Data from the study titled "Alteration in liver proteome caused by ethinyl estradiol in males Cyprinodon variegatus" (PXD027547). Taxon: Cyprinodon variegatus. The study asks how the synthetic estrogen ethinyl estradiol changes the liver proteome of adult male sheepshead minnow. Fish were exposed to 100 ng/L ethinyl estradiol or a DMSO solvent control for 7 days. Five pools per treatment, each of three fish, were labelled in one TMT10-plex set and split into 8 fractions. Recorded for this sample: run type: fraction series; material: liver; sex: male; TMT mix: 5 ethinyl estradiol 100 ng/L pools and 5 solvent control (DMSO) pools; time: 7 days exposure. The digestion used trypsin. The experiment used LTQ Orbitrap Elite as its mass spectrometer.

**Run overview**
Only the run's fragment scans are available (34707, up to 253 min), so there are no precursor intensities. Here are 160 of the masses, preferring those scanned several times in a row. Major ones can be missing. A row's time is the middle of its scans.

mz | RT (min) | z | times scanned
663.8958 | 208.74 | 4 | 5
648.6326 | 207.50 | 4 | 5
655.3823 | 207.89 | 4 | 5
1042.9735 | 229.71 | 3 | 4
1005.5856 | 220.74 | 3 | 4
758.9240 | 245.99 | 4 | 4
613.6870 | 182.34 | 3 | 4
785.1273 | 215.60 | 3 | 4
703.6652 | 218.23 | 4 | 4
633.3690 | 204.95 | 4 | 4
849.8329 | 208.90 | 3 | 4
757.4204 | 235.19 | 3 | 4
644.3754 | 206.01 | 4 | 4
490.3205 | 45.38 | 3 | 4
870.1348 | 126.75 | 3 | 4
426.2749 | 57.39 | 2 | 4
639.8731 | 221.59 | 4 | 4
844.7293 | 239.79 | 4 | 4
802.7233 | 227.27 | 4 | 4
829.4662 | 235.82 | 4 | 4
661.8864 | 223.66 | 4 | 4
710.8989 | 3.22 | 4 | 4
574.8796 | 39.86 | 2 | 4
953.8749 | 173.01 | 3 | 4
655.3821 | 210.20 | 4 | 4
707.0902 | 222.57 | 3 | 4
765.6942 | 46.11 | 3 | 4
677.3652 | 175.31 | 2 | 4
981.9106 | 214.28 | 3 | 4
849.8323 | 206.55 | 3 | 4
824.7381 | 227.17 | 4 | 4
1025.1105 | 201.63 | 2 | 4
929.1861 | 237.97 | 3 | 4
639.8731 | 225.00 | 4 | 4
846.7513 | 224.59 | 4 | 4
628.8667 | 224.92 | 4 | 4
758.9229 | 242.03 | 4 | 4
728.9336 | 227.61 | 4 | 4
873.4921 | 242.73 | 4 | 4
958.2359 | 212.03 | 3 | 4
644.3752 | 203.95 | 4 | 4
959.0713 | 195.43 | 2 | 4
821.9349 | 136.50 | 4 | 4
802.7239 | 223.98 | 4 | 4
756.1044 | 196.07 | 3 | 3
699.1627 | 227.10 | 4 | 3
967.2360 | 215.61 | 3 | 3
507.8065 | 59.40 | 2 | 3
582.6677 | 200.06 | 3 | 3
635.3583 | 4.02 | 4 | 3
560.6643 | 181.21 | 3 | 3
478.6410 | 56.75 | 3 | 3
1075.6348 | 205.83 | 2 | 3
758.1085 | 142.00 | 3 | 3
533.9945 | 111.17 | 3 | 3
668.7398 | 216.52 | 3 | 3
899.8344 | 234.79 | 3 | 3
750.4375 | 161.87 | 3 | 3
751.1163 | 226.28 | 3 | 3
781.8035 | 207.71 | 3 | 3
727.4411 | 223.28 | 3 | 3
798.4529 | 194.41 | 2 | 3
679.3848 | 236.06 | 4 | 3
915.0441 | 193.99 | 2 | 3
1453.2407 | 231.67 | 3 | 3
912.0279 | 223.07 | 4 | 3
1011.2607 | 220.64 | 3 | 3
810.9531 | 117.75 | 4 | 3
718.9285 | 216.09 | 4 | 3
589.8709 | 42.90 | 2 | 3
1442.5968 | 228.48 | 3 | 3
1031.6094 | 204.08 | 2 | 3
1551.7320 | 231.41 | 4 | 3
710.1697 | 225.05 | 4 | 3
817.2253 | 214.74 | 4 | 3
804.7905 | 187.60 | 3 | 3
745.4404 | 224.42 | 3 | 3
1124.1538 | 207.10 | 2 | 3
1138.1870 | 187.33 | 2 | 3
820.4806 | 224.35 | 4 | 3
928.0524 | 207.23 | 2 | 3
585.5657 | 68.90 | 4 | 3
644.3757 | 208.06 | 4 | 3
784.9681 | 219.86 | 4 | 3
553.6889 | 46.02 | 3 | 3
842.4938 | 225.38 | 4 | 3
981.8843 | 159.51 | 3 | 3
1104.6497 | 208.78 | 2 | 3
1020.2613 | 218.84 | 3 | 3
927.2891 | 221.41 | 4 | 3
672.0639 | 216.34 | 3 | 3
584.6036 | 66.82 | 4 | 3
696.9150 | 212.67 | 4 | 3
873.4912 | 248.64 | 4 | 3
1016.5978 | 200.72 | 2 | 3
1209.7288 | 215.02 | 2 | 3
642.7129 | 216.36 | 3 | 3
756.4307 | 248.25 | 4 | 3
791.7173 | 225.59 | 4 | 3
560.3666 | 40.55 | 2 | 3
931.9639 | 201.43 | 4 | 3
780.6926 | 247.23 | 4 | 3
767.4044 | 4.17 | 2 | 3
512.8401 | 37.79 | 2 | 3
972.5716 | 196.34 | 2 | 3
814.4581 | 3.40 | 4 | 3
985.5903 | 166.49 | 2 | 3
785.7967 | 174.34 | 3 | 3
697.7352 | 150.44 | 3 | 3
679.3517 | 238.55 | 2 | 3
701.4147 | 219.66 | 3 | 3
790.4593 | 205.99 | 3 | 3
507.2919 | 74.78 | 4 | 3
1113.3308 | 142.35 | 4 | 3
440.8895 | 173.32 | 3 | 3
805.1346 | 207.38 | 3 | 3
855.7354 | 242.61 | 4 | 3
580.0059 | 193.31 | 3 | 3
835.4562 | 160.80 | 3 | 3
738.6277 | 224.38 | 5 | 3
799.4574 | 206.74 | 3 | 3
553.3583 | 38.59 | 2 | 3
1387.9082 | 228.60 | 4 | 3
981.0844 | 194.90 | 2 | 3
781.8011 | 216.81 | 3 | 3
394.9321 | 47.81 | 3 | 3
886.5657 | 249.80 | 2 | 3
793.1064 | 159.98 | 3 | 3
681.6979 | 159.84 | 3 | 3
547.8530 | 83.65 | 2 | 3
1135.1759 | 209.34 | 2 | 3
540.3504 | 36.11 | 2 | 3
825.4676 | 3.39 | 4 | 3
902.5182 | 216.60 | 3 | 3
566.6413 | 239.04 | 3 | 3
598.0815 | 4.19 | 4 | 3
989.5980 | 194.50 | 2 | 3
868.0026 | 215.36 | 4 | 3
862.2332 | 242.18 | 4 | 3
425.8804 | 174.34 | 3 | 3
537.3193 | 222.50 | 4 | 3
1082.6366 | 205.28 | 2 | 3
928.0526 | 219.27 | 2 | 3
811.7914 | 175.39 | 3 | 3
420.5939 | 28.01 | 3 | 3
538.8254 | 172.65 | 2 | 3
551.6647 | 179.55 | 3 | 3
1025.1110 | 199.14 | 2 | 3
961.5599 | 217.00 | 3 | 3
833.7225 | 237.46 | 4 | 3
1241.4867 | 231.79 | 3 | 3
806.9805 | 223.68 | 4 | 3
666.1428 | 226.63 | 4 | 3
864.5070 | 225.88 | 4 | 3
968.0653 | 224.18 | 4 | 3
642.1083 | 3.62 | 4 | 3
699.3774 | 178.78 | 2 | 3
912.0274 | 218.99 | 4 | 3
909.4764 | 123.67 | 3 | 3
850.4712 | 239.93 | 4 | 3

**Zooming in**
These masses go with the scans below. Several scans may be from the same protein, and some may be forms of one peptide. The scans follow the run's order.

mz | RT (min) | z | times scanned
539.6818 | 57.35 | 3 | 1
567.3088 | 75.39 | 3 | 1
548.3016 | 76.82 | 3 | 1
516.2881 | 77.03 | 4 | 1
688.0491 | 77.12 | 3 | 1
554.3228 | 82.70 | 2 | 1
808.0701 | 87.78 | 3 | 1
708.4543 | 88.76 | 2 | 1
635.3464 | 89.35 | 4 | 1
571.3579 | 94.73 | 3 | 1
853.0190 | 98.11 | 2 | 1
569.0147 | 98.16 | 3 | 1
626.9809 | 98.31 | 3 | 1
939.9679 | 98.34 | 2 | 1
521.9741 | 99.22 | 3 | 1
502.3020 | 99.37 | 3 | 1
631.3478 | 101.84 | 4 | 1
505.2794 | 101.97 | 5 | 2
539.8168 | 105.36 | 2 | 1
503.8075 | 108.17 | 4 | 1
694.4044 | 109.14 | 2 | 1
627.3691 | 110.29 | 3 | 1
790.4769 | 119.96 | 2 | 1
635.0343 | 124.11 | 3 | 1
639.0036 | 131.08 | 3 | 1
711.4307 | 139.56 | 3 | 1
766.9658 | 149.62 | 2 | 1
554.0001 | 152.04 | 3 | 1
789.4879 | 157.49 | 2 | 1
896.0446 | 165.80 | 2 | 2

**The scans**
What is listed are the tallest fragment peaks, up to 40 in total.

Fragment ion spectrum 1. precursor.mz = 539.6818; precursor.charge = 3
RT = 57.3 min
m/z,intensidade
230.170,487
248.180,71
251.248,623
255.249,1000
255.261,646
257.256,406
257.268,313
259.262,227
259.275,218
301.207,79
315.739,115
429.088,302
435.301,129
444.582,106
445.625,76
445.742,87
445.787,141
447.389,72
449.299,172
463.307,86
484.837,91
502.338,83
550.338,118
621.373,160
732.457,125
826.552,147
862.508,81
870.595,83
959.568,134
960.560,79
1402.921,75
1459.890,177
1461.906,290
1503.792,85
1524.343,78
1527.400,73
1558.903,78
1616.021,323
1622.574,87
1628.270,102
Ions assigned: no ion series assigned
Plausible peptides: no peptide assigned

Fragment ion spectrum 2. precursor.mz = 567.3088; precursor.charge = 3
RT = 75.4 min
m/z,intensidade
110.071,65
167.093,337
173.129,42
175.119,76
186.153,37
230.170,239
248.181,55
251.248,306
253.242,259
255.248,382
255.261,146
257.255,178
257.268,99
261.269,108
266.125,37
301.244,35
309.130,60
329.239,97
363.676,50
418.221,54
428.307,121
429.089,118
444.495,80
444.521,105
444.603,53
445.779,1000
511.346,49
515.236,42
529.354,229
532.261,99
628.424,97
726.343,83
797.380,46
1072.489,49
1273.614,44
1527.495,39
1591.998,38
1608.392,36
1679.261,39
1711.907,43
Ions assigned:
y1	175.119
y3	418.221
y4	532.261
y5	726.343
y5^2+	363.676
y6	797.380
y9	1072.489
b1	329.239
b2	428.307
b3	529.354
b4	628.424
y4-NH3	515.236
b3-H2O	511.346
a1	301.244
immonium H	110.071
intact tag	230.170
Plausible peptides:
1. (tmt)-VVTVSSTAH(cam)NWGR, fairly confident, 90%
Protein: Dehydrogenase/reductase (SDR family) member 13b.1 (A0A3Q2DP90)

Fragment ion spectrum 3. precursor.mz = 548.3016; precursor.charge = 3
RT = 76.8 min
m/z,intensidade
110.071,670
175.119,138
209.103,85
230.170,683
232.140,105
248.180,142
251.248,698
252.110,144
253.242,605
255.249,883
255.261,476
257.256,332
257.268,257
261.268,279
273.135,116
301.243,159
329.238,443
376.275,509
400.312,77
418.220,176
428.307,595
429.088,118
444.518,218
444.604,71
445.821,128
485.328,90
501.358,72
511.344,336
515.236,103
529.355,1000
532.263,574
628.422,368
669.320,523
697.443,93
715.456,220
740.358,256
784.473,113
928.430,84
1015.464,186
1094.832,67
Compared with scan 2, the neutral mass is about 57.02 Da lighter. Shared peaks include that scan's b1, b2, b3, b4, y1, y3 and y4. Shifted by that mass: scan 2's y5 to 669.320, y6 to 740.358, y9 to 1015.464.
Ions assigned:
y1	175.119
y2	232.140
y3	418.220
y4	532.263
y5	669.320
y6	740.358
y8	928.430
y9	1015.464
b1	329.238
b2	428.307
b3	529.355
b4	628.422
b5	715.456
y4-NH3	515.236
b3-H2O	511.344
b5-H2O	697.443
b6-H2O	784.473
a1	301.243
a2	400.312
a3	501.358
internal AH	209.103
internal HN	252.110
immonium H	110.071
intact tag	230.170
Plausible peptides:
1. (tmt)-VVTVSSTAHNWGR, confident, 99%
Protein: Dehydrogenase/reductase (SDR family) member 13b.1 (A0A3Q2DP90)

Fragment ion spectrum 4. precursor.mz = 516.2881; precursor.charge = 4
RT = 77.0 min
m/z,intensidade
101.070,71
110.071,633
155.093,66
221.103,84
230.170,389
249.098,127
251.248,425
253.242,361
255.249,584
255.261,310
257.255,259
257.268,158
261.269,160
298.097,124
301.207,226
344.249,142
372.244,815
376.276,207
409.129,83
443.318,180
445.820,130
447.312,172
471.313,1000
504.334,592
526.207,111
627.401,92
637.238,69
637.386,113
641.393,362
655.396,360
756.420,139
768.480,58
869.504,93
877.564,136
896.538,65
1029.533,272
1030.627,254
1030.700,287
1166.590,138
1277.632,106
Ions assigned:
y1	376.276
y2	447.312
y3	504.334
y4	641.393
y5	756.420
y6	869.504
y7	1029.533
y8	1166.590
b1	301.207
b2	372.244
b3	471.313
b5	655.396
b6	768.480
b7	896.538
y9-NH3	1277.632
b5-H2O	637.386
a2	344.249
a3	443.318
a5	627.401
internal HC(cam)	298.097
internal HC(cam)LD	526.207
immonium Q	101.070
immonium H	110.071
intact tag	230.170
Plausible peptides:
1. (tmt)-AAVPSIQHC(cam)LDHGAK(tmt), confident, 99%
Protein: Phosphoglycerate kinase (A0A3Q2CFU7)

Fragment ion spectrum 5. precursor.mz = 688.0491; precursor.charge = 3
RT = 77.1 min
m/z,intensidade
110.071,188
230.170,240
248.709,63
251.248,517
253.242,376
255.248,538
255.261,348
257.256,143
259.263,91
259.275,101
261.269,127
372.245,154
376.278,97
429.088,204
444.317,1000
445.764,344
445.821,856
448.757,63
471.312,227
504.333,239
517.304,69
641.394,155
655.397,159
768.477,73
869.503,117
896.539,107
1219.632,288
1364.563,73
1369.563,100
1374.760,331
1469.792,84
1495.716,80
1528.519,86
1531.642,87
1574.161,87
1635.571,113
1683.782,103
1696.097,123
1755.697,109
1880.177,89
Same neutral mass as scan 4, in a different charge state and at about the same time. Recurring here: that scan's b3, b5, b6, b7, y1, y3, y4 and y6.
Ions assigned:
y1	376.278
y3	504.333
y4	641.394
y6	869.503
b2	372.245
b3	471.312
b5	655.397
b6	768.477
b7	896.539
b8^2+	517.304
immonium H	110.071
intact tag	230.170
Plausible peptides:
1. (tmt)-AAVPSIQHC(cam)LDHGAK(tmt), confident, 99%
Protein: Phosphoglycerate kinase (A0A3Q2CFU7)

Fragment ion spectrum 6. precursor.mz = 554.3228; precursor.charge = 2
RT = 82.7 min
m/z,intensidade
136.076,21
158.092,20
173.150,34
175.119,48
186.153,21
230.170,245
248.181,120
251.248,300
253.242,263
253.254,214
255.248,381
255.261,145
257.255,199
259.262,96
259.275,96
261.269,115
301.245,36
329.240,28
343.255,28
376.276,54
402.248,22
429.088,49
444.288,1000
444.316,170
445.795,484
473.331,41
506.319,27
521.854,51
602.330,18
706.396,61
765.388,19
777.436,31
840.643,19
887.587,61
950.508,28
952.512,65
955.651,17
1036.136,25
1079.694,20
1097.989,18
Ions assigned:
y1	175.119
y4	402.248
y6	602.330
y7	765.388
b1	343.255
b2	506.319
b4	706.396
b5	777.436
y1-NH3	158.092
immonium Y	136.076
intact tag	230.170
Plausible peptides:
1. (tmt)-LYAEAVGR, fairly confident, 90%
Protein: Phosphoglycerate kinase (A0A3Q2CFU7)

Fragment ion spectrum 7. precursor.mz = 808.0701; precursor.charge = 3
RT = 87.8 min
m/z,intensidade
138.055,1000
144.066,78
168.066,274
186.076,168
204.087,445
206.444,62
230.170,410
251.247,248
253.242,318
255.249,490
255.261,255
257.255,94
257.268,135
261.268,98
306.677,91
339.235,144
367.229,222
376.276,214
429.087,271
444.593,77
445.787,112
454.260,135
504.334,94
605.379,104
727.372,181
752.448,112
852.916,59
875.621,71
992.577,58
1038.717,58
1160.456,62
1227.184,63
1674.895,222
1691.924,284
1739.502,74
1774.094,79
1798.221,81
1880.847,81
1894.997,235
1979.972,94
Ions assigned:
y1	376.276
y2	504.334
y3	605.379
y4	752.448
b1	367.229
b2	454.260
b4	727.372
a1	339.235
HexNAc fragment	138.055
HexNAc fragment	144.066
HexNAc-2H2O	168.066
HexNAc-H2O	186.076
HexNAc	204.087
Y0	1691.924
Y1	1894.997
intact tag	230.170
Plausible peptides:
1. (tmt)-HSWSVN(HexNAc2Hex2)FTQK(tmt), fairly confident, 90%
Protein: Lysosomal-associated membrane protein 2 (A0A3Q2CFV5)

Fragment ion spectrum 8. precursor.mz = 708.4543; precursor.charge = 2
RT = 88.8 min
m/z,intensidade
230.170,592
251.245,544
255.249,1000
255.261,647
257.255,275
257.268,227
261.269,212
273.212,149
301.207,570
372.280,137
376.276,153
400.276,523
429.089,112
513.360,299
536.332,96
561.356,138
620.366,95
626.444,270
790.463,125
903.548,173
Ions assigned:
y1	376.276
y3	561.356
y5	790.463
y6	903.548
b1	301.207
b2	400.276
b3	513.360
b4	626.444
a1	273.212
a2	372.280
intact tag	230.170
Plausible peptides:
1. (tmt)-AVILTQGQK(tmt), fairly confident, 90%
Protein: Short chain dehydrogenase/reductase family 39U, member 1 (A0A3Q2DSK5)

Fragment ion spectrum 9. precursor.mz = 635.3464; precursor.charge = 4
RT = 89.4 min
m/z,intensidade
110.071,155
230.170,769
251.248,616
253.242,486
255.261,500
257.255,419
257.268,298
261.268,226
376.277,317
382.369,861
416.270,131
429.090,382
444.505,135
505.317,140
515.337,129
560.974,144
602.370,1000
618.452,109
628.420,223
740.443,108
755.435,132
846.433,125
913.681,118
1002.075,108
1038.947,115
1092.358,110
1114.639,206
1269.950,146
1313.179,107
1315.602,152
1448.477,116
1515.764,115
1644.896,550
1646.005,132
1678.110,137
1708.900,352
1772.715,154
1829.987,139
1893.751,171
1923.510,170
Ions assigned:
y1	376.277
y2	505.317
y3	602.370
b2	416.270
b3	515.337
b4	628.420
b14	1708.900
b14-CH4SO	1644.896
b14-NH3^2+	846.433
immonium H	110.071
intact tag	230.170
Plausible peptides:
1. (tmt)-SVVLM(ox)SHLGRPDGNPMPEK(tmt), leaning, 75%
2. (tmt)-SVVLMSHLGRPDGNPM(ox)PEK(tmt), doubtful, 15%
The site of the modification is ambiguous.
Protein: Phosphoglycerate kinase (A0A3Q2CFU7)

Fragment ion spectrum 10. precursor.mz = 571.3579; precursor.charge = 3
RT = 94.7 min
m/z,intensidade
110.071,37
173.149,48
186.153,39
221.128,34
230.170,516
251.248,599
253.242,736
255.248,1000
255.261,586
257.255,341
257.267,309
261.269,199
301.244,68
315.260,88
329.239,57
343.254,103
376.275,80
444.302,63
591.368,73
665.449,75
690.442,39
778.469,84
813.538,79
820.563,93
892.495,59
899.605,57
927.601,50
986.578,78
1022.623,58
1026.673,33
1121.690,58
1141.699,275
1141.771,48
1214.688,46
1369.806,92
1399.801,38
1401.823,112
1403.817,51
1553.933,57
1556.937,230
Ions assigned:
y1	376.275
y3	820.563
y5	1022.623
y6	1121.690
y8	1369.806
b1	343.254
b2	444.302
b3	591.368
b4	690.442
b6	892.495
a1	315.260
intact tag	230.170
Plausible peptides:
1. (tmt)-LTFVSDSK(tmt)K(tmt), fairly confident, 90%
Protein: Lysosomal-associated membrane protein 2 (A0A3Q2CFV5)

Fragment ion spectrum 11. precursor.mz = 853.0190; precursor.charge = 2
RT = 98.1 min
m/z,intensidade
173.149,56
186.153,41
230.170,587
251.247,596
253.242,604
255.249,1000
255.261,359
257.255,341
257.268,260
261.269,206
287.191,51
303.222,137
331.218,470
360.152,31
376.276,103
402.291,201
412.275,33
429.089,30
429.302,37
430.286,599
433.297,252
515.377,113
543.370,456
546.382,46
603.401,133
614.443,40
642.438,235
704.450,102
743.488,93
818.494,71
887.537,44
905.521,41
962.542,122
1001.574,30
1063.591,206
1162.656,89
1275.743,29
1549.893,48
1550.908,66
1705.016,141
Ions assigned:
y1	376.276
y2	433.297
y3	546.382
y4	603.401
y5	704.450
y6	818.494
y7	905.521
y8	962.542
y9	1063.591
y10	1162.656
y11	1275.743
b1	331.218
b2	430.286
b3	543.370
b4	642.438
b5	743.488
b7	887.537
b8	1001.574
b2-H2O	412.275
a1	303.222
a2	402.291
a3	515.377
a4	614.443
precursor	1705.016
internal TGSN	360.152
intact tag	230.170
Plausible peptides:
1. (tmt)-TVIVTGSNTGIGK(tmt), confident, 99%
Protein: Dehydrogenase/reductase (SDR family) member 13b.1 (A0A3Q2DP90)

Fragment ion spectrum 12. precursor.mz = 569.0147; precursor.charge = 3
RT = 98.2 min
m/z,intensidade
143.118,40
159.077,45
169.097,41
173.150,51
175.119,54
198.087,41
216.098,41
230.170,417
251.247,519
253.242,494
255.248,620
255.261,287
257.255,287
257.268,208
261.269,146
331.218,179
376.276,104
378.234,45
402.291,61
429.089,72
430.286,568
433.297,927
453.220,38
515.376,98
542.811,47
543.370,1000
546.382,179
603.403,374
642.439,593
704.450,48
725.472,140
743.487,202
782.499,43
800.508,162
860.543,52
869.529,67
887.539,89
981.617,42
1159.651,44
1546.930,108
The same neutral mass as scan 11, at another charge and at about the same time. Shared peaks include scan 11's b4, b5, b7, y1, y2, y3, y4 and y5.
Ions assigned:
y1	376.276
y2	433.297
y3	546.382
y4	603.403
y5	704.450
b1	331.218
b2	430.286
b3	543.370
b4	642.439
b5	743.487
b6	800.508
b7	887.539
b10	1159.651
b5-H2O	725.472
b6-H2O	782.499
b7-H2O	869.529
a2	402.291
a3	515.376
internal TG	159.077
internal NT-H2O	198.087
internal NT	216.098
intact tag	230.170
Plausible peptides:
1. (tmt)-TVIVTGSNTGIGK(tmt), confident, 99%
Protein: Dehydrogenase/reductase (SDR family) member 13b.1 (A0A3Q2DP90)

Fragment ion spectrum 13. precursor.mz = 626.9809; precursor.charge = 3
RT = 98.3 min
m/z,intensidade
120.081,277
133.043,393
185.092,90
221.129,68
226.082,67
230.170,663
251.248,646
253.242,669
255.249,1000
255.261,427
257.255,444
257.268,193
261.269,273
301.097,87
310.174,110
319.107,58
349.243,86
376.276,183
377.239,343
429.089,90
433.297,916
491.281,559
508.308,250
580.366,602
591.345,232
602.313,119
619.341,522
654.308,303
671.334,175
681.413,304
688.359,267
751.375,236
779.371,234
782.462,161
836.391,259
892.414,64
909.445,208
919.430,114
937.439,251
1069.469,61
Ions assigned:
y1	376.276
y2	433.297
y3	580.366
y4	681.413
y5	782.462
b1	377.239
b2	491.281
b3	619.341
b4	779.371
b5	836.391
b6	937.439
b3-NH3	602.313
b6-H2O	919.430
a1	349.243
a3	591.345
a4	751.375
a6	909.445
internal C(cam)GT-H2O	301.097
internal C(cam)GT	319.107
immonium F	120.081
immonium C(cam)	133.043
intact tag	230.170
Plausible peptides:
1. (tmt)-FNQC(cam)GTC(cam)TTFGK(tmt), confident, 99%
Protein: Cathepsin Z (A0A3Q2CNV9)

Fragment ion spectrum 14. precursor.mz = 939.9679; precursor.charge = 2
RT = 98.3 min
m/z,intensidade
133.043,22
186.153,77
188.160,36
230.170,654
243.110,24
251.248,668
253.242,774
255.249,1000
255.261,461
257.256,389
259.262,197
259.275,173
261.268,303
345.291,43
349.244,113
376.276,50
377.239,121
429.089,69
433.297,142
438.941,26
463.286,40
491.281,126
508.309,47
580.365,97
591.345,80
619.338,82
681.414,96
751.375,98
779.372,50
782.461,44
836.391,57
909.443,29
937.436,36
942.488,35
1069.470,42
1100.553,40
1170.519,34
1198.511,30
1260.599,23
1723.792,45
The same neutral mass as scan 13, in a different charge state and at about the same time. The peaks in common include scan 13's b4, b5, b6, y1, y2, y3, y4 and y5.
Ions assigned:
y1	376.276
y2	433.297
y3	580.365
y4	681.414
y5	782.461
y6	942.488
y8	1100.553
y9	1260.599
b1	377.239
b2	491.281
b3	619.338
b4	779.372
b5	836.391
b6	937.436
b8	1198.511
a1	349.244
a2	463.286
a3	591.345
a4	751.375
a6	909.443
a8	1170.519
immonium C(cam)	133.043
intact tag	230.170
Plausible peptides:
1. (tmt)-FNQC(cam)GTC(cam)TTFGK(tmt), confident, 99%
Protein: Cathepsin Z (A0A3Q2CNV9)

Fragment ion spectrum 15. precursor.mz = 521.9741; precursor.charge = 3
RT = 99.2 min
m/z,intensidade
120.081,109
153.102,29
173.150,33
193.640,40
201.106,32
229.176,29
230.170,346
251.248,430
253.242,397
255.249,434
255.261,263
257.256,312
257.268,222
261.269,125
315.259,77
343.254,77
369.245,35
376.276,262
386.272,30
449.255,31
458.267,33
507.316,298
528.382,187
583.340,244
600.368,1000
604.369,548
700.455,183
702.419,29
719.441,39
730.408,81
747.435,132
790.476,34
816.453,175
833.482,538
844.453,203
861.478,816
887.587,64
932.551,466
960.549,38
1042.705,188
Ions assigned:
y1	376.276
y2	507.316
y3	604.369
b1	386.272
b1^2+	193.640
b3	600.368
b4	747.435
b5	861.478
b6	960.549
b3-NH3	583.340
b4-NH3	730.408
b5-NH3	844.453
a4	719.441
a5	833.482
a6	932.551
immonium F	120.081
intact tag	230.170
Plausible peptides:
1. (tmt)-RVDFNVPMK(tmt), confident, 99%
Protein: Phosphoglycerate kinase (A0A3Q2CFU7)

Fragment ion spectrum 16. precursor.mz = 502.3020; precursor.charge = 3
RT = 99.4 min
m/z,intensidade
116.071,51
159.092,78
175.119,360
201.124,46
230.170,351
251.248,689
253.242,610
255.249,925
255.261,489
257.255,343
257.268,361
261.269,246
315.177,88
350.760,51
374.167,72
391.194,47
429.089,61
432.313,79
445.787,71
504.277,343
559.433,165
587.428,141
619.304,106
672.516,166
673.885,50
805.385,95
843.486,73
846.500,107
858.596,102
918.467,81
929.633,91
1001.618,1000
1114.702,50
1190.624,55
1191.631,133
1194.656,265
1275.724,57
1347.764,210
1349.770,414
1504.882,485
Ions assigned:
y1	175.119
y3	391.194
y4	504.277
y5	619.304
y6	805.385
y7	918.467
b1	587.428
b2^2+	350.760
b4	1001.618
b5	1114.702
y3-NH3	374.167
a1	559.433
a2	672.516
a3	858.596
precursor	1504.882
immonium W	159.092
intact tag	230.170
Plausible peptides:
1. (tmt)-K(tmt)LWDISER, confident, 99%
Protein: Dehydrogenase/reductase (SDR family) member 13b.1 (A0A3Q2DP90)

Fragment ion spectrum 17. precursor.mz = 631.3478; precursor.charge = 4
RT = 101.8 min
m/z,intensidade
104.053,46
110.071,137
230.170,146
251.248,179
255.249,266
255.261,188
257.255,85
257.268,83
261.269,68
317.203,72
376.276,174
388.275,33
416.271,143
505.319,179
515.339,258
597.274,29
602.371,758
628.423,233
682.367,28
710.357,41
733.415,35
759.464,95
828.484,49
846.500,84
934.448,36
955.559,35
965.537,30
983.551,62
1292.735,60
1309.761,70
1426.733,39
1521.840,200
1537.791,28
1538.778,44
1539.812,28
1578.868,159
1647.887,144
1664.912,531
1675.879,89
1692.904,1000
Ions assigned:
y1	376.276
y2	505.319
y3	602.371
y4	733.415
y11	1426.733
y12	1539.812
b1	317.203
b2	416.271
b3	515.339
b4	628.423
b5	759.464
b6	846.500
b7	983.551
b10	1309.761
b12	1521.840
b13	1578.868
b14	1692.904
b6-H2O	828.484
b7-H2O	965.537
b10-NH3	1292.735
b14-NH3	1675.879
a2	388.275
a7	955.559
a14	1664.912
immonium M	104.053
immonium H	110.071
intact tag	230.170
Plausible peptides:
1. (tmt)-SVVLMSHLGRPDGNPMPEK(tmt), confident, 99%
Protein: Phosphoglycerate kinase (A0A3Q2CFU7)

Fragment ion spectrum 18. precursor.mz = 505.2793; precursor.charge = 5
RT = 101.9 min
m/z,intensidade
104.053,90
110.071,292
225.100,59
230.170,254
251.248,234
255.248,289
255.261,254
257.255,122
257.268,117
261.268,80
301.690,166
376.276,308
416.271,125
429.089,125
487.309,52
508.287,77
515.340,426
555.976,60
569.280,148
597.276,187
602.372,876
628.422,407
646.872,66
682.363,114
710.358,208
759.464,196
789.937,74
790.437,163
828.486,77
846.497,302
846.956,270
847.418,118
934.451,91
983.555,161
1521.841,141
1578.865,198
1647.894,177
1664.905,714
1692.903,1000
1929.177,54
The same neutral mass as scan 17, at another charge and at about the same time. Recurring here: scan 17's b5, b6, b7, b12, b13, b14, y1 and y3.
Ions assigned:
y1	376.276
y3	602.372
y3^2+	301.690
b2	416.271
b3	515.340
b4	628.422
b5	759.464
b6	846.497
b7	983.555
b12	1521.841
b13	1578.865
b13^2+	789.937
b14	1692.903
b14^2+	846.956
y2-H2O	487.309
b6-H2O	828.486
b10-NH3^2+	646.872
a14	1664.905
internal SH	225.100
immonium M	104.053
immonium H	110.071
intact tag	230.170
Plausible peptides:
1. (tmt)-SVVLMSHLGRPDGNPMPEK(tmt), confident, 99%
Protein: Phosphoglycerate kinase (A0A3Q2CFU7)

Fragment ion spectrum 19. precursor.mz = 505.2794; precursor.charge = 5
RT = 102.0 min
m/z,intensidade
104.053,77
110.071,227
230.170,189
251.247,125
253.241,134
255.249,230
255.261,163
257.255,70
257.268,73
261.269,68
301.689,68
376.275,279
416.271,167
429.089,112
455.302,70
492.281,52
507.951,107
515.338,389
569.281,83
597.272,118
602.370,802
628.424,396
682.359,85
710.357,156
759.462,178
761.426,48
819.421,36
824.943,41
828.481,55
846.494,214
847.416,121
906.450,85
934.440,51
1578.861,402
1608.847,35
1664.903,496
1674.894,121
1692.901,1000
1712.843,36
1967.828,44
Same precursor as scan 18 and at about the same time. The peaks in common include scan 18's b4, b5, b6, b13, b14, y1, y3 and y3^2+.
Ions assigned:
y1	376.275
y3	602.370
y3^2+	301.689
b2	416.271
b3	515.338
b4	628.424
b5	759.462
b6	846.494
b7^2+	492.281
b12^2+	761.426
b12^3+	507.951
b13	1578.861
b14	1692.901
b6-H2O	828.481
b14-H2O	1674.894
a14	1664.903
immonium M	104.053
immonium H	110.071
intact tag	230.170
Plausible peptides:
1. (tmt)-SVVLMSHLGRPDGNPMPEK(tmt), confident, 99%
Protein: Phosphoglycerate kinase (A0A3Q2CFU7)

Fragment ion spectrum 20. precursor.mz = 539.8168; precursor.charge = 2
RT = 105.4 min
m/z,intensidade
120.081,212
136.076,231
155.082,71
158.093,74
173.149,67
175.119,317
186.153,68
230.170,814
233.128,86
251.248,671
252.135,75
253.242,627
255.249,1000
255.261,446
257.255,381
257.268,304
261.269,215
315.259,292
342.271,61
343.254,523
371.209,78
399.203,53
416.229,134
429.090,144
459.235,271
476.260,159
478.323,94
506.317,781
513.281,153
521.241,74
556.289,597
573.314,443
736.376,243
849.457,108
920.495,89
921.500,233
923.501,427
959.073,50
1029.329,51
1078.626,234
Ions assigned:
y1	175.119
y4	476.260
y5	573.314
y6	736.376
b1	343.254
b2	506.317
y1-NH3	158.093
y4-NH3	459.235
y5-NH3	556.289
a1	315.259
a2	478.323
precursor	1078.626
internal PPG	252.135
internal PPGF	399.203
immonium F	120.081
immonium Y	136.076
intact tag	230.170
Plausible peptides:
1. (tmt)-LYPPGFR, fairly confident, 95%
Protein: Thromboxane-A synthase (A0A3Q2CI12)

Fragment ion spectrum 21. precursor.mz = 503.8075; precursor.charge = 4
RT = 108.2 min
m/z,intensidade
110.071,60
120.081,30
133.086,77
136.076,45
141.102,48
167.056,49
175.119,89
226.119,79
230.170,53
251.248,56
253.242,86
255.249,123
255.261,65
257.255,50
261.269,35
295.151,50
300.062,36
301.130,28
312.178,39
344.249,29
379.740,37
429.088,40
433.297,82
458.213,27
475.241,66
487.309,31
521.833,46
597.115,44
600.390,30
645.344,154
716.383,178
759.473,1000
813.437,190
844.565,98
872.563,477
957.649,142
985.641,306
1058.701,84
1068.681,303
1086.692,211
Ions assigned:
y1	175.119
y2	312.178
y3	475.241
y5	645.344
y6	716.383
y7	813.437
b3	759.473
b4	872.563
b5	985.641
b6	1086.692
b7^2+	600.390
y2-NH3	295.151
y3-NH3	458.213
b6-H2O	1068.681
a4	844.565
a5	957.649
a6	1058.701
internal PAG	226.119
internal YH	301.130
immonium H	110.071
immonium Y	136.076
intact tag	230.170
Plausible peptides:
1. (tmt)-K(tmt)GDLITLPAGIYHR, confident, 99%
Protein: Acireductone dioxygenase (ADI1, A0A3Q2DVN2)

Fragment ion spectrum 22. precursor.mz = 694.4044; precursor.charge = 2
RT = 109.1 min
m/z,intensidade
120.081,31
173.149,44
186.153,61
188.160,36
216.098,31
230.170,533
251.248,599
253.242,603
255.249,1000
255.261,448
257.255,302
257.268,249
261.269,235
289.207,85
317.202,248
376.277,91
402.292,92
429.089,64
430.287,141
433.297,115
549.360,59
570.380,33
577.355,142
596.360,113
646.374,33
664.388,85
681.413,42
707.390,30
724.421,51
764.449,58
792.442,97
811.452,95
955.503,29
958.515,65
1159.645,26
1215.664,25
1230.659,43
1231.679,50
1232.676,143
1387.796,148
Ions assigned:
y1	376.277
y2	433.297
y3	596.360
y4	724.421
y5	811.452
y6	958.515
b1	317.202
b2	430.287
b3	577.355
b4	664.388
b5	792.442
b6	955.503
y4-NH3	707.390
b4-H2O	646.374
a1	289.207
a2	402.292
a3	549.360
a5	764.449
precursor	1387.796
immonium F	120.081
intact tag	230.170
Plausible peptides:
1. (tmt)-SLFSQYGK(tmt), confident, 99%
Protein: RNA binding motif protein 4.1 (A0A3Q2EG00)

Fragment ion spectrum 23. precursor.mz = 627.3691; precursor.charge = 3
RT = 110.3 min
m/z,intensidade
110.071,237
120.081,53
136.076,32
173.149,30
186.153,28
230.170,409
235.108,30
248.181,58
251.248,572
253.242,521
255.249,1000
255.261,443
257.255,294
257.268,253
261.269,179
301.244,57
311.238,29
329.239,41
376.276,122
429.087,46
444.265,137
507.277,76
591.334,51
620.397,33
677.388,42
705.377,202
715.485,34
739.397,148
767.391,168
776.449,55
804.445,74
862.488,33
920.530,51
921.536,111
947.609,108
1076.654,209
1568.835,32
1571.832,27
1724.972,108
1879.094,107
Ions assigned:
y1	376.276
y5	1076.654
b1	329.239
b2	444.265
b3	591.334
b4	705.377
b5	804.445
a1	301.244
a5	776.449
immonium F	120.081
intact tag	230.170
Plausible peptides:
1. (tmt)-VDFNVPMK(tmt)DK(tmt), confident, 99%
Protein: Phosphoglycerate kinase (A0A3Q2CFU7)

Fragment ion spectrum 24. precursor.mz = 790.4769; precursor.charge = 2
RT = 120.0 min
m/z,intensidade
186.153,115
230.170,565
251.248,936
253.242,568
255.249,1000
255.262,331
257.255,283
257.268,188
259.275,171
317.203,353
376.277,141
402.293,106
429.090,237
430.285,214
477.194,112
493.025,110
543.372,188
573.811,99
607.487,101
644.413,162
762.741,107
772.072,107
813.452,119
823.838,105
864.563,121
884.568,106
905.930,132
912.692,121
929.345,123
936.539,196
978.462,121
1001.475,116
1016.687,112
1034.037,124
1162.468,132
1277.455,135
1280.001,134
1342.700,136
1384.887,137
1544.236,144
Ions assigned:
y1	376.277
y7	936.539
b1	317.203
b2	430.285
b3	543.372
b4	644.413
a2	402.293
intact tag	230.170
Plausible peptides:
1. (tmt)-SILTPSFSAAK(tmt), confident, 98%
Protein: Thromboxane-A synthase (A0A3Q2CI12)

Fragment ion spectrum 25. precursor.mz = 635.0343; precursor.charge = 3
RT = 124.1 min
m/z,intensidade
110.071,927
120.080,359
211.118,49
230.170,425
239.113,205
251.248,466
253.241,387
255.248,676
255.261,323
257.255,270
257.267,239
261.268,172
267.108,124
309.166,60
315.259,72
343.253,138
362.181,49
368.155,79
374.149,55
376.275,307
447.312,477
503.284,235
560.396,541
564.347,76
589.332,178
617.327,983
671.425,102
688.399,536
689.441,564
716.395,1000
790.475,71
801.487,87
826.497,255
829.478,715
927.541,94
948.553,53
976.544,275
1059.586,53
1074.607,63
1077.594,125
Ions assigned:
y1	376.275
y2	447.312
y3	560.396
y4	689.441
y5	826.497
y6	927.541
y7	1074.607
b1	343.253
b2	503.284
b3	617.327
b4	716.395
b5	829.478
b6	976.544
b7	1077.594
y4-H2O	671.425
b7-H2O	1059.586
a1	315.259
a3	589.332
a4	688.399
a5	801.487
a6	948.553
internal TH-CO	211.118
internal TH	239.113
internal HE	267.108
internal THE	368.155
internal C(cam)NV	374.149
immonium H	110.071
immonium F	120.080
intact tag	230.170
Plausible peptides:
1. (tmt)-LC(cam)NVLFTHELAK(tmt), confident, 99%
Protein: Dehydrogenase/reductase (SDR family) member 13b.1 (A0A3Q2DP90)

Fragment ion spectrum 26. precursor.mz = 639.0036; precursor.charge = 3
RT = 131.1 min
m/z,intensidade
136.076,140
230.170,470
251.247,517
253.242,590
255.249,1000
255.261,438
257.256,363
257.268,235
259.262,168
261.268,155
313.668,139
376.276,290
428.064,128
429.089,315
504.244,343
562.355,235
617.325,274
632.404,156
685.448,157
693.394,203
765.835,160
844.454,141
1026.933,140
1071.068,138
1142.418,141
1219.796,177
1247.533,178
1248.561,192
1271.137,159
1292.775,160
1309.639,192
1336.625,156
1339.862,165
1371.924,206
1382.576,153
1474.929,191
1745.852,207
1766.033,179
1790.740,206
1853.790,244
Ions assigned:
y1	376.276
y2	562.355
y3	693.394
b2	504.244
b3	617.325
b5	844.454
b9-NH3	1336.625
immonium Y	136.076
intact tag	230.170
Plausible peptides:
1. (tmt)-C(cam)NIVQNYTMWK(tmt), fairly confident, 85%
Protein: Cathepsin Z (A0A3Q2CNV9)

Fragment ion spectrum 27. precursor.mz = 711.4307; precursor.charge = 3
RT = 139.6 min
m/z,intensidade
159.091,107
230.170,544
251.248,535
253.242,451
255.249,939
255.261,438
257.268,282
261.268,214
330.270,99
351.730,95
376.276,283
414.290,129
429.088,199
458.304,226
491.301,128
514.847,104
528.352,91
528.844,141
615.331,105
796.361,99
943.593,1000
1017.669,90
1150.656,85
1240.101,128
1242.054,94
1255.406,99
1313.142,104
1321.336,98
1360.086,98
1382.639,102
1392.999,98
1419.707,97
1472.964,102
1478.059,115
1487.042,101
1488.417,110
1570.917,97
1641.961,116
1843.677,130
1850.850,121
Ions assigned:
y1	376.276
y2	491.301
b2^2+	351.730
b4	943.593
b5^2+	528.844
b10	1641.961
intact tag	230.170
Plausible peptides:
1. (tmt)-DK(tmt)IQLINNMLDK(tmt), fairly confident, 90%
Protein: Phosphoglycerate kinase (A0A3Q2CFU7)

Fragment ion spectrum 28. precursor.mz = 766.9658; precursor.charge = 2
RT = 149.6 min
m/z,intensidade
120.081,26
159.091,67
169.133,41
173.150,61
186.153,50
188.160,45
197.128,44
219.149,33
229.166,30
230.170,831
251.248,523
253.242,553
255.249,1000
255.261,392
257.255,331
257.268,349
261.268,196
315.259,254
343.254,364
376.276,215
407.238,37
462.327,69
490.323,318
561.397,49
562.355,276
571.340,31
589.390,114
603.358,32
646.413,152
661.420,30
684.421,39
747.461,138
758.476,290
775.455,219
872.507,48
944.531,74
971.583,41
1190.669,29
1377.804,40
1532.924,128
Ions assigned:
y1	376.276
y2	562.355
y3	661.420
y4	758.476
y8	1190.669
b1	343.254
b2	490.323
b3	589.390
b4	646.413
b5	775.455
b6	872.507
b7	971.583
a1	315.259
a2	462.327
a3	561.397
a5	747.461
precursor	1532.924
immonium F	120.081
immonium W	159.091
intact tag	230.170
Plausible peptides:
1. (tmt)-LFVGEPVWK(tmt), confident, 99%
Protein: Acireductone dioxygenase (ADI1, A0A3Q2DVN2)

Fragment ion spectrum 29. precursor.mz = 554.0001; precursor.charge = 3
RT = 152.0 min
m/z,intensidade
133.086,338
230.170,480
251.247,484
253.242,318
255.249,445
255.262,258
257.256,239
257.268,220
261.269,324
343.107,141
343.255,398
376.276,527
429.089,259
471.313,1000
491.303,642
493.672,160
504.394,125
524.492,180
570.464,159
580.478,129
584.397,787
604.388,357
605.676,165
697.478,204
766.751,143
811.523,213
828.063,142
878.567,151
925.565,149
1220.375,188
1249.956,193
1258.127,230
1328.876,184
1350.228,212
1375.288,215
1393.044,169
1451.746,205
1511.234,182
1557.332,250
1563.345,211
Relative to scan 27, this peptide measures about 472.29 Da lighter. The peaks in common include that scan's y1 and y2. Moved by the same mass: that scan's b4 to 471.313 (b2 here).
Ions assigned:
y1	376.276
y2	491.303
y3	604.388
b1	343.255
b2	471.313
b3	584.397
b4	697.478
b5	811.523
b6	925.565
intact tag	230.170
Plausible peptides:
1. (tmt)-IQLINNMLDK(tmt), confident, 99%
Protein: Phosphoglycerate kinase (A0A3Q2CFU7)

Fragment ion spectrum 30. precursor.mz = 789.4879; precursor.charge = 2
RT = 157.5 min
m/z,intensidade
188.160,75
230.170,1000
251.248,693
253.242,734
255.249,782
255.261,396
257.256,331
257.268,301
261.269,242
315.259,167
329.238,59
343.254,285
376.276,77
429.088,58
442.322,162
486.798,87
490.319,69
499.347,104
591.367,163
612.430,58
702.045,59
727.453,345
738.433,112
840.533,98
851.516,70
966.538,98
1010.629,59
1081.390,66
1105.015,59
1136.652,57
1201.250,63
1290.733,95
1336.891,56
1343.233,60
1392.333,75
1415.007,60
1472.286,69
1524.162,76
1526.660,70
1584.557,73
Ions assigned:
y1	376.276
y2	490.319
y3	591.367
y4	738.433
y5	851.516
y6	966.538
y8	1136.652
b1	343.254
b2	442.322
b3	499.347
b4	612.430
b5	727.453
b6	840.533
a1	315.259
intact tag	230.170
Plausible peptides:
1. (tmt)-LVGIDIFTNK(tmt), confident, 99%
Protein: Eukaryotic translation initiation factor 5A (A0A3Q2D3X4)

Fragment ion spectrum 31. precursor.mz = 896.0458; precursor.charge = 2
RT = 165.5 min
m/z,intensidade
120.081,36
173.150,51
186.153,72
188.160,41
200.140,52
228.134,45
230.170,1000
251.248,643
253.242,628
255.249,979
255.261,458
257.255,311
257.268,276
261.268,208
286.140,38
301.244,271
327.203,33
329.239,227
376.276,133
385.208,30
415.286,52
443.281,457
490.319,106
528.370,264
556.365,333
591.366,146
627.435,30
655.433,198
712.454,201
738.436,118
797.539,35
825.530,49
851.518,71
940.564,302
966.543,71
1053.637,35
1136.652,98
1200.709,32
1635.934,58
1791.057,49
Against scan 30, the neutral mass is about 213.12 Da heavier. Recurring here: scan 30's y1, y2, y3, y4, y5, y6 and y8. Shifted by that mass: scan 30's b1 to 556.365 (b3 here), b2 to 655.433 (b4 here), b3 to 712.454 (b5 here), b5 to 940.564 (b7 here).
Ions assigned:
y1	376.276
y2	490.319
y3	591.366
y4	738.436
y5	851.518
y6	966.543
y8	1136.652
b1	329.239
b2	443.281
b3	556.365
b4	655.433
b5	712.454
b7	940.564
b9	1200.709
a1	301.244
a2	415.286
a3	528.370
a4	627.435
internal GID	286.140
internal NLV	327.203
internal VGID	385.208
immonium F	120.081
intact tag	230.170
Plausible peptides:
1. (tmt)-VNLVGIDIFTNK(tmt), confident, 99%
Protein: Eukaryotic translation initiation factor 5A (A0A3Q2D3X4)

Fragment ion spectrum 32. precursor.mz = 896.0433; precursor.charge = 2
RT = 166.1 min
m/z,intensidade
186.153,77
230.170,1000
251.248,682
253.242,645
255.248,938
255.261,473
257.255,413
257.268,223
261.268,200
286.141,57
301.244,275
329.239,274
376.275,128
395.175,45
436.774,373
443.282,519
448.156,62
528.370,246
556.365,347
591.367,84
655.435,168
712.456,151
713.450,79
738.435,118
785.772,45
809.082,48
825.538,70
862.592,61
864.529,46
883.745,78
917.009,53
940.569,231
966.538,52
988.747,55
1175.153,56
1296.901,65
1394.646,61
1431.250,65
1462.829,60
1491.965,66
Same precursor as scan 31. Shared peaks include scan 31's b3, b4, b5, b7, y1, y3, y4 and y6.
Ions assigned:
y1	376.275
y3	591.367
y4	738.435
y6	966.538
b1	329.239
b2	443.282
b3	556.365
b4	655.435
b5	712.456
b6	825.538
b7	940.569
a1	301.244
a3	528.370
internal GID	286.141
intact tag	230.170
Plausible peptides:
1. (tmt)-VNLVGIDIFTNK(tmt), confident, 99%
Protein: Eukaryotic translation initiation factor 5A (A0A3Q2D3X4)

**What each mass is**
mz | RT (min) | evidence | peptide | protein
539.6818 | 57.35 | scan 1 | unassigned | -
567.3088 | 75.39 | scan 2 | (tmt)-VVTVSSTAH(cam)NWGR | Dehydrogenase/reductase (SDR family) member 13b.1 (A0A3Q2DP90)
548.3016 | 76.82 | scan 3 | (tmt)-VVTVSSTAHNWGR | Dehydrogenase/reductase (SDR family) member 13b.1 (A0A3Q2DP90)
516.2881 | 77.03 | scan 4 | (tmt)-AAVPSIQHC(cam)LDHGAK(tmt) | Phosphoglycerate kinase (A0A3Q2CFU7)
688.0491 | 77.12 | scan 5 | (tmt)-AAVPSIQHC(cam)LDHGAK(tmt) | Phosphoglycerate kinase (A0A3Q2CFU7)
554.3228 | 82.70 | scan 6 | (tmt)-LYAEAVGR | Phosphoglycerate kinase (A0A3Q2CFU7)
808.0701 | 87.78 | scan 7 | (tmt)-HSWSVN(HexNAc2Hex2)FTQK(tmt) | Lysosomal-associated membrane protein 2 (A0A3Q2CFV5)
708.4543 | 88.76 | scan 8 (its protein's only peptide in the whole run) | (tmt)-AVILTQGQK(tmt) | Short chain dehydrogenase/reductase family 39U, member 1 (A0A3Q2DSK5) (rests on one peptide)
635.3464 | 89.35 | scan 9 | (tmt)-SVVLM(ox)SHLGRPDGNPMPEK(tmt) (site uncertain) | Phosphoglycerate kinase (A0A3Q2CFU7)
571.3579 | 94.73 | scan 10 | (tmt)-LTFVSDSK(tmt)K(tmt) | Lysosomal-associated membrane protein 2 (A0A3Q2CFV5)
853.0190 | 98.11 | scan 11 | (tmt)-TVIVTGSNTGIGK(tmt) | Dehydrogenase/reductase (SDR family) member 13b.1 (A0A3Q2DP90)
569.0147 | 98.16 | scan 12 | (tmt)-TVIVTGSNTGIGK(tmt) | Dehydrogenase/reductase (SDR family) member 13b.1 (A0A3Q2DP90)
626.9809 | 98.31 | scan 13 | (tmt)-FNQC(cam)GTC(cam)TTFGK(tmt) | Cathepsin Z (A0A3Q2CNV9)
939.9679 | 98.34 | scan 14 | (tmt)-FNQC(cam)GTC(cam)TTFGK(tmt) | Cathepsin Z (A0A3Q2CNV9)
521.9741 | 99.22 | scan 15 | (tmt)-RVDFNVPMK(tmt) | Phosphoglycerate kinase (A0A3Q2CFU7)
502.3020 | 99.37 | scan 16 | (tmt)-K(tmt)LWDISER | Dehydrogenase/reductase (SDR family) member 13b.1 (A0A3Q2DP90)
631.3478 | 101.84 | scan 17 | (tmt)-SVVLMSHLGRPDGNPMPEK(tmt) | Phosphoglycerate kinase (A0A3Q2CFU7)
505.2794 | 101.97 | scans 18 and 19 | (tmt)-SVVLMSHLGRPDGNPMPEK(tmt) | Phosphoglycerate kinase (A0A3Q2CFU7)
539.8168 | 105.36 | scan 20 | (tmt)-LYPPGFR | Thromboxane-A synthase (A0A3Q2CI12)
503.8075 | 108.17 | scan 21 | (tmt)-K(tmt)GDLITLPAGIYHR | ADI1
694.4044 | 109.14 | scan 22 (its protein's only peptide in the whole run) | (tmt)-SLFSQYGK(tmt) | RNA binding motif protein 4.1 (A0A3Q2EG00) (rests on one peptide)
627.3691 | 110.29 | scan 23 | (tmt)-VDFNVPMK(tmt)DK(tmt) | Phosphoglycerate kinase (A0A3Q2CFU7)
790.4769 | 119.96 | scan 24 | (tmt)-SILTPSFSAAK(tmt) | Thromboxane-A synthase (A0A3Q2CI12)
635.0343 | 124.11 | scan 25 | (tmt)-LC(cam)NVLFTHELAK(tmt) | Dehydrogenase/reductase (SDR family) member 13b.1 (A0A3Q2DP90)
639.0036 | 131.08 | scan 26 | (tmt)-C(cam)NIVQNYTMWK(tmt) | Cathepsin Z (A0A3Q2CNV9)
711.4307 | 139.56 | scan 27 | (tmt)-DK(tmt)IQLINNMLDK(tmt) | Phosphoglycerate kinase (A0A3Q2CFU7)
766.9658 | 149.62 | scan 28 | (tmt)-LFVGEPVWK(tmt) | ADI1
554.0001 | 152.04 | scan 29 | (tmt)-IQLINNMLDK(tmt) | Phosphoglycerate kinase (A0A3Q2CFU7)
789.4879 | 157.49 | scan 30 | (tmt)-LVGIDIFTNK(tmt) | Eukaryotic translation initiation factor 5A (A0A3Q2D3X4)
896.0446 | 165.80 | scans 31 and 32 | (tmt)-VNLVGIDIFTNK(tmt) | Eukaryotic translation initiation factor 5A (A0A3Q2D3X4)

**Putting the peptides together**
- Scans 2, 3, 11, 12, 16 and 25: 4 peptides of Dehydrogenase/reductase (SDR family) member 13b.1 (A0A3Q2DP90). These scans cover residues 37-49, 164-176, 206-217 and 305-312 of its 316 residues.
- Scans 4, 5, 6, 9, 15, 17, 18, 19, 23, 27 and 29: 7 peptides of Phosphoglycerate kinase (A0A3Q2CFU7). These scans cover residues 22-32, 42-75, 219-230 and 323-330 of its 417 residues.
- Scans 7 and 10: 2 peptides of Lysosomal-associated membrane protein 2 (A0A3Q2CFV5). These scans cover residues 87-96 and 309-317 of its 433 residues.
- Scans 13, 14 and 26: 2 peptides of Cathepsin Z (A0A3Q2CNV9). These scans cover residues 156-178 of its 297 residues.
- Scans 20 and 24: 2 peptides of Thromboxane-A synthase (A0A3Q2CI12). These scans cover residues 141-151 and 417-423 of its 560 residues.
- Scans 21 and 28: 2 peptides of Acireductone dioxygenase (ADI1, A0A3Q2DVN2). These scans cover residues 122-135 and 149-157 of its 179 residues.
- Scans 30, 31 and 32: 2 peptides of Eukaryotic translation initiation factor 5A (A0A3Q2D3X4). These scans cover residues 57-68 of its 156 residues.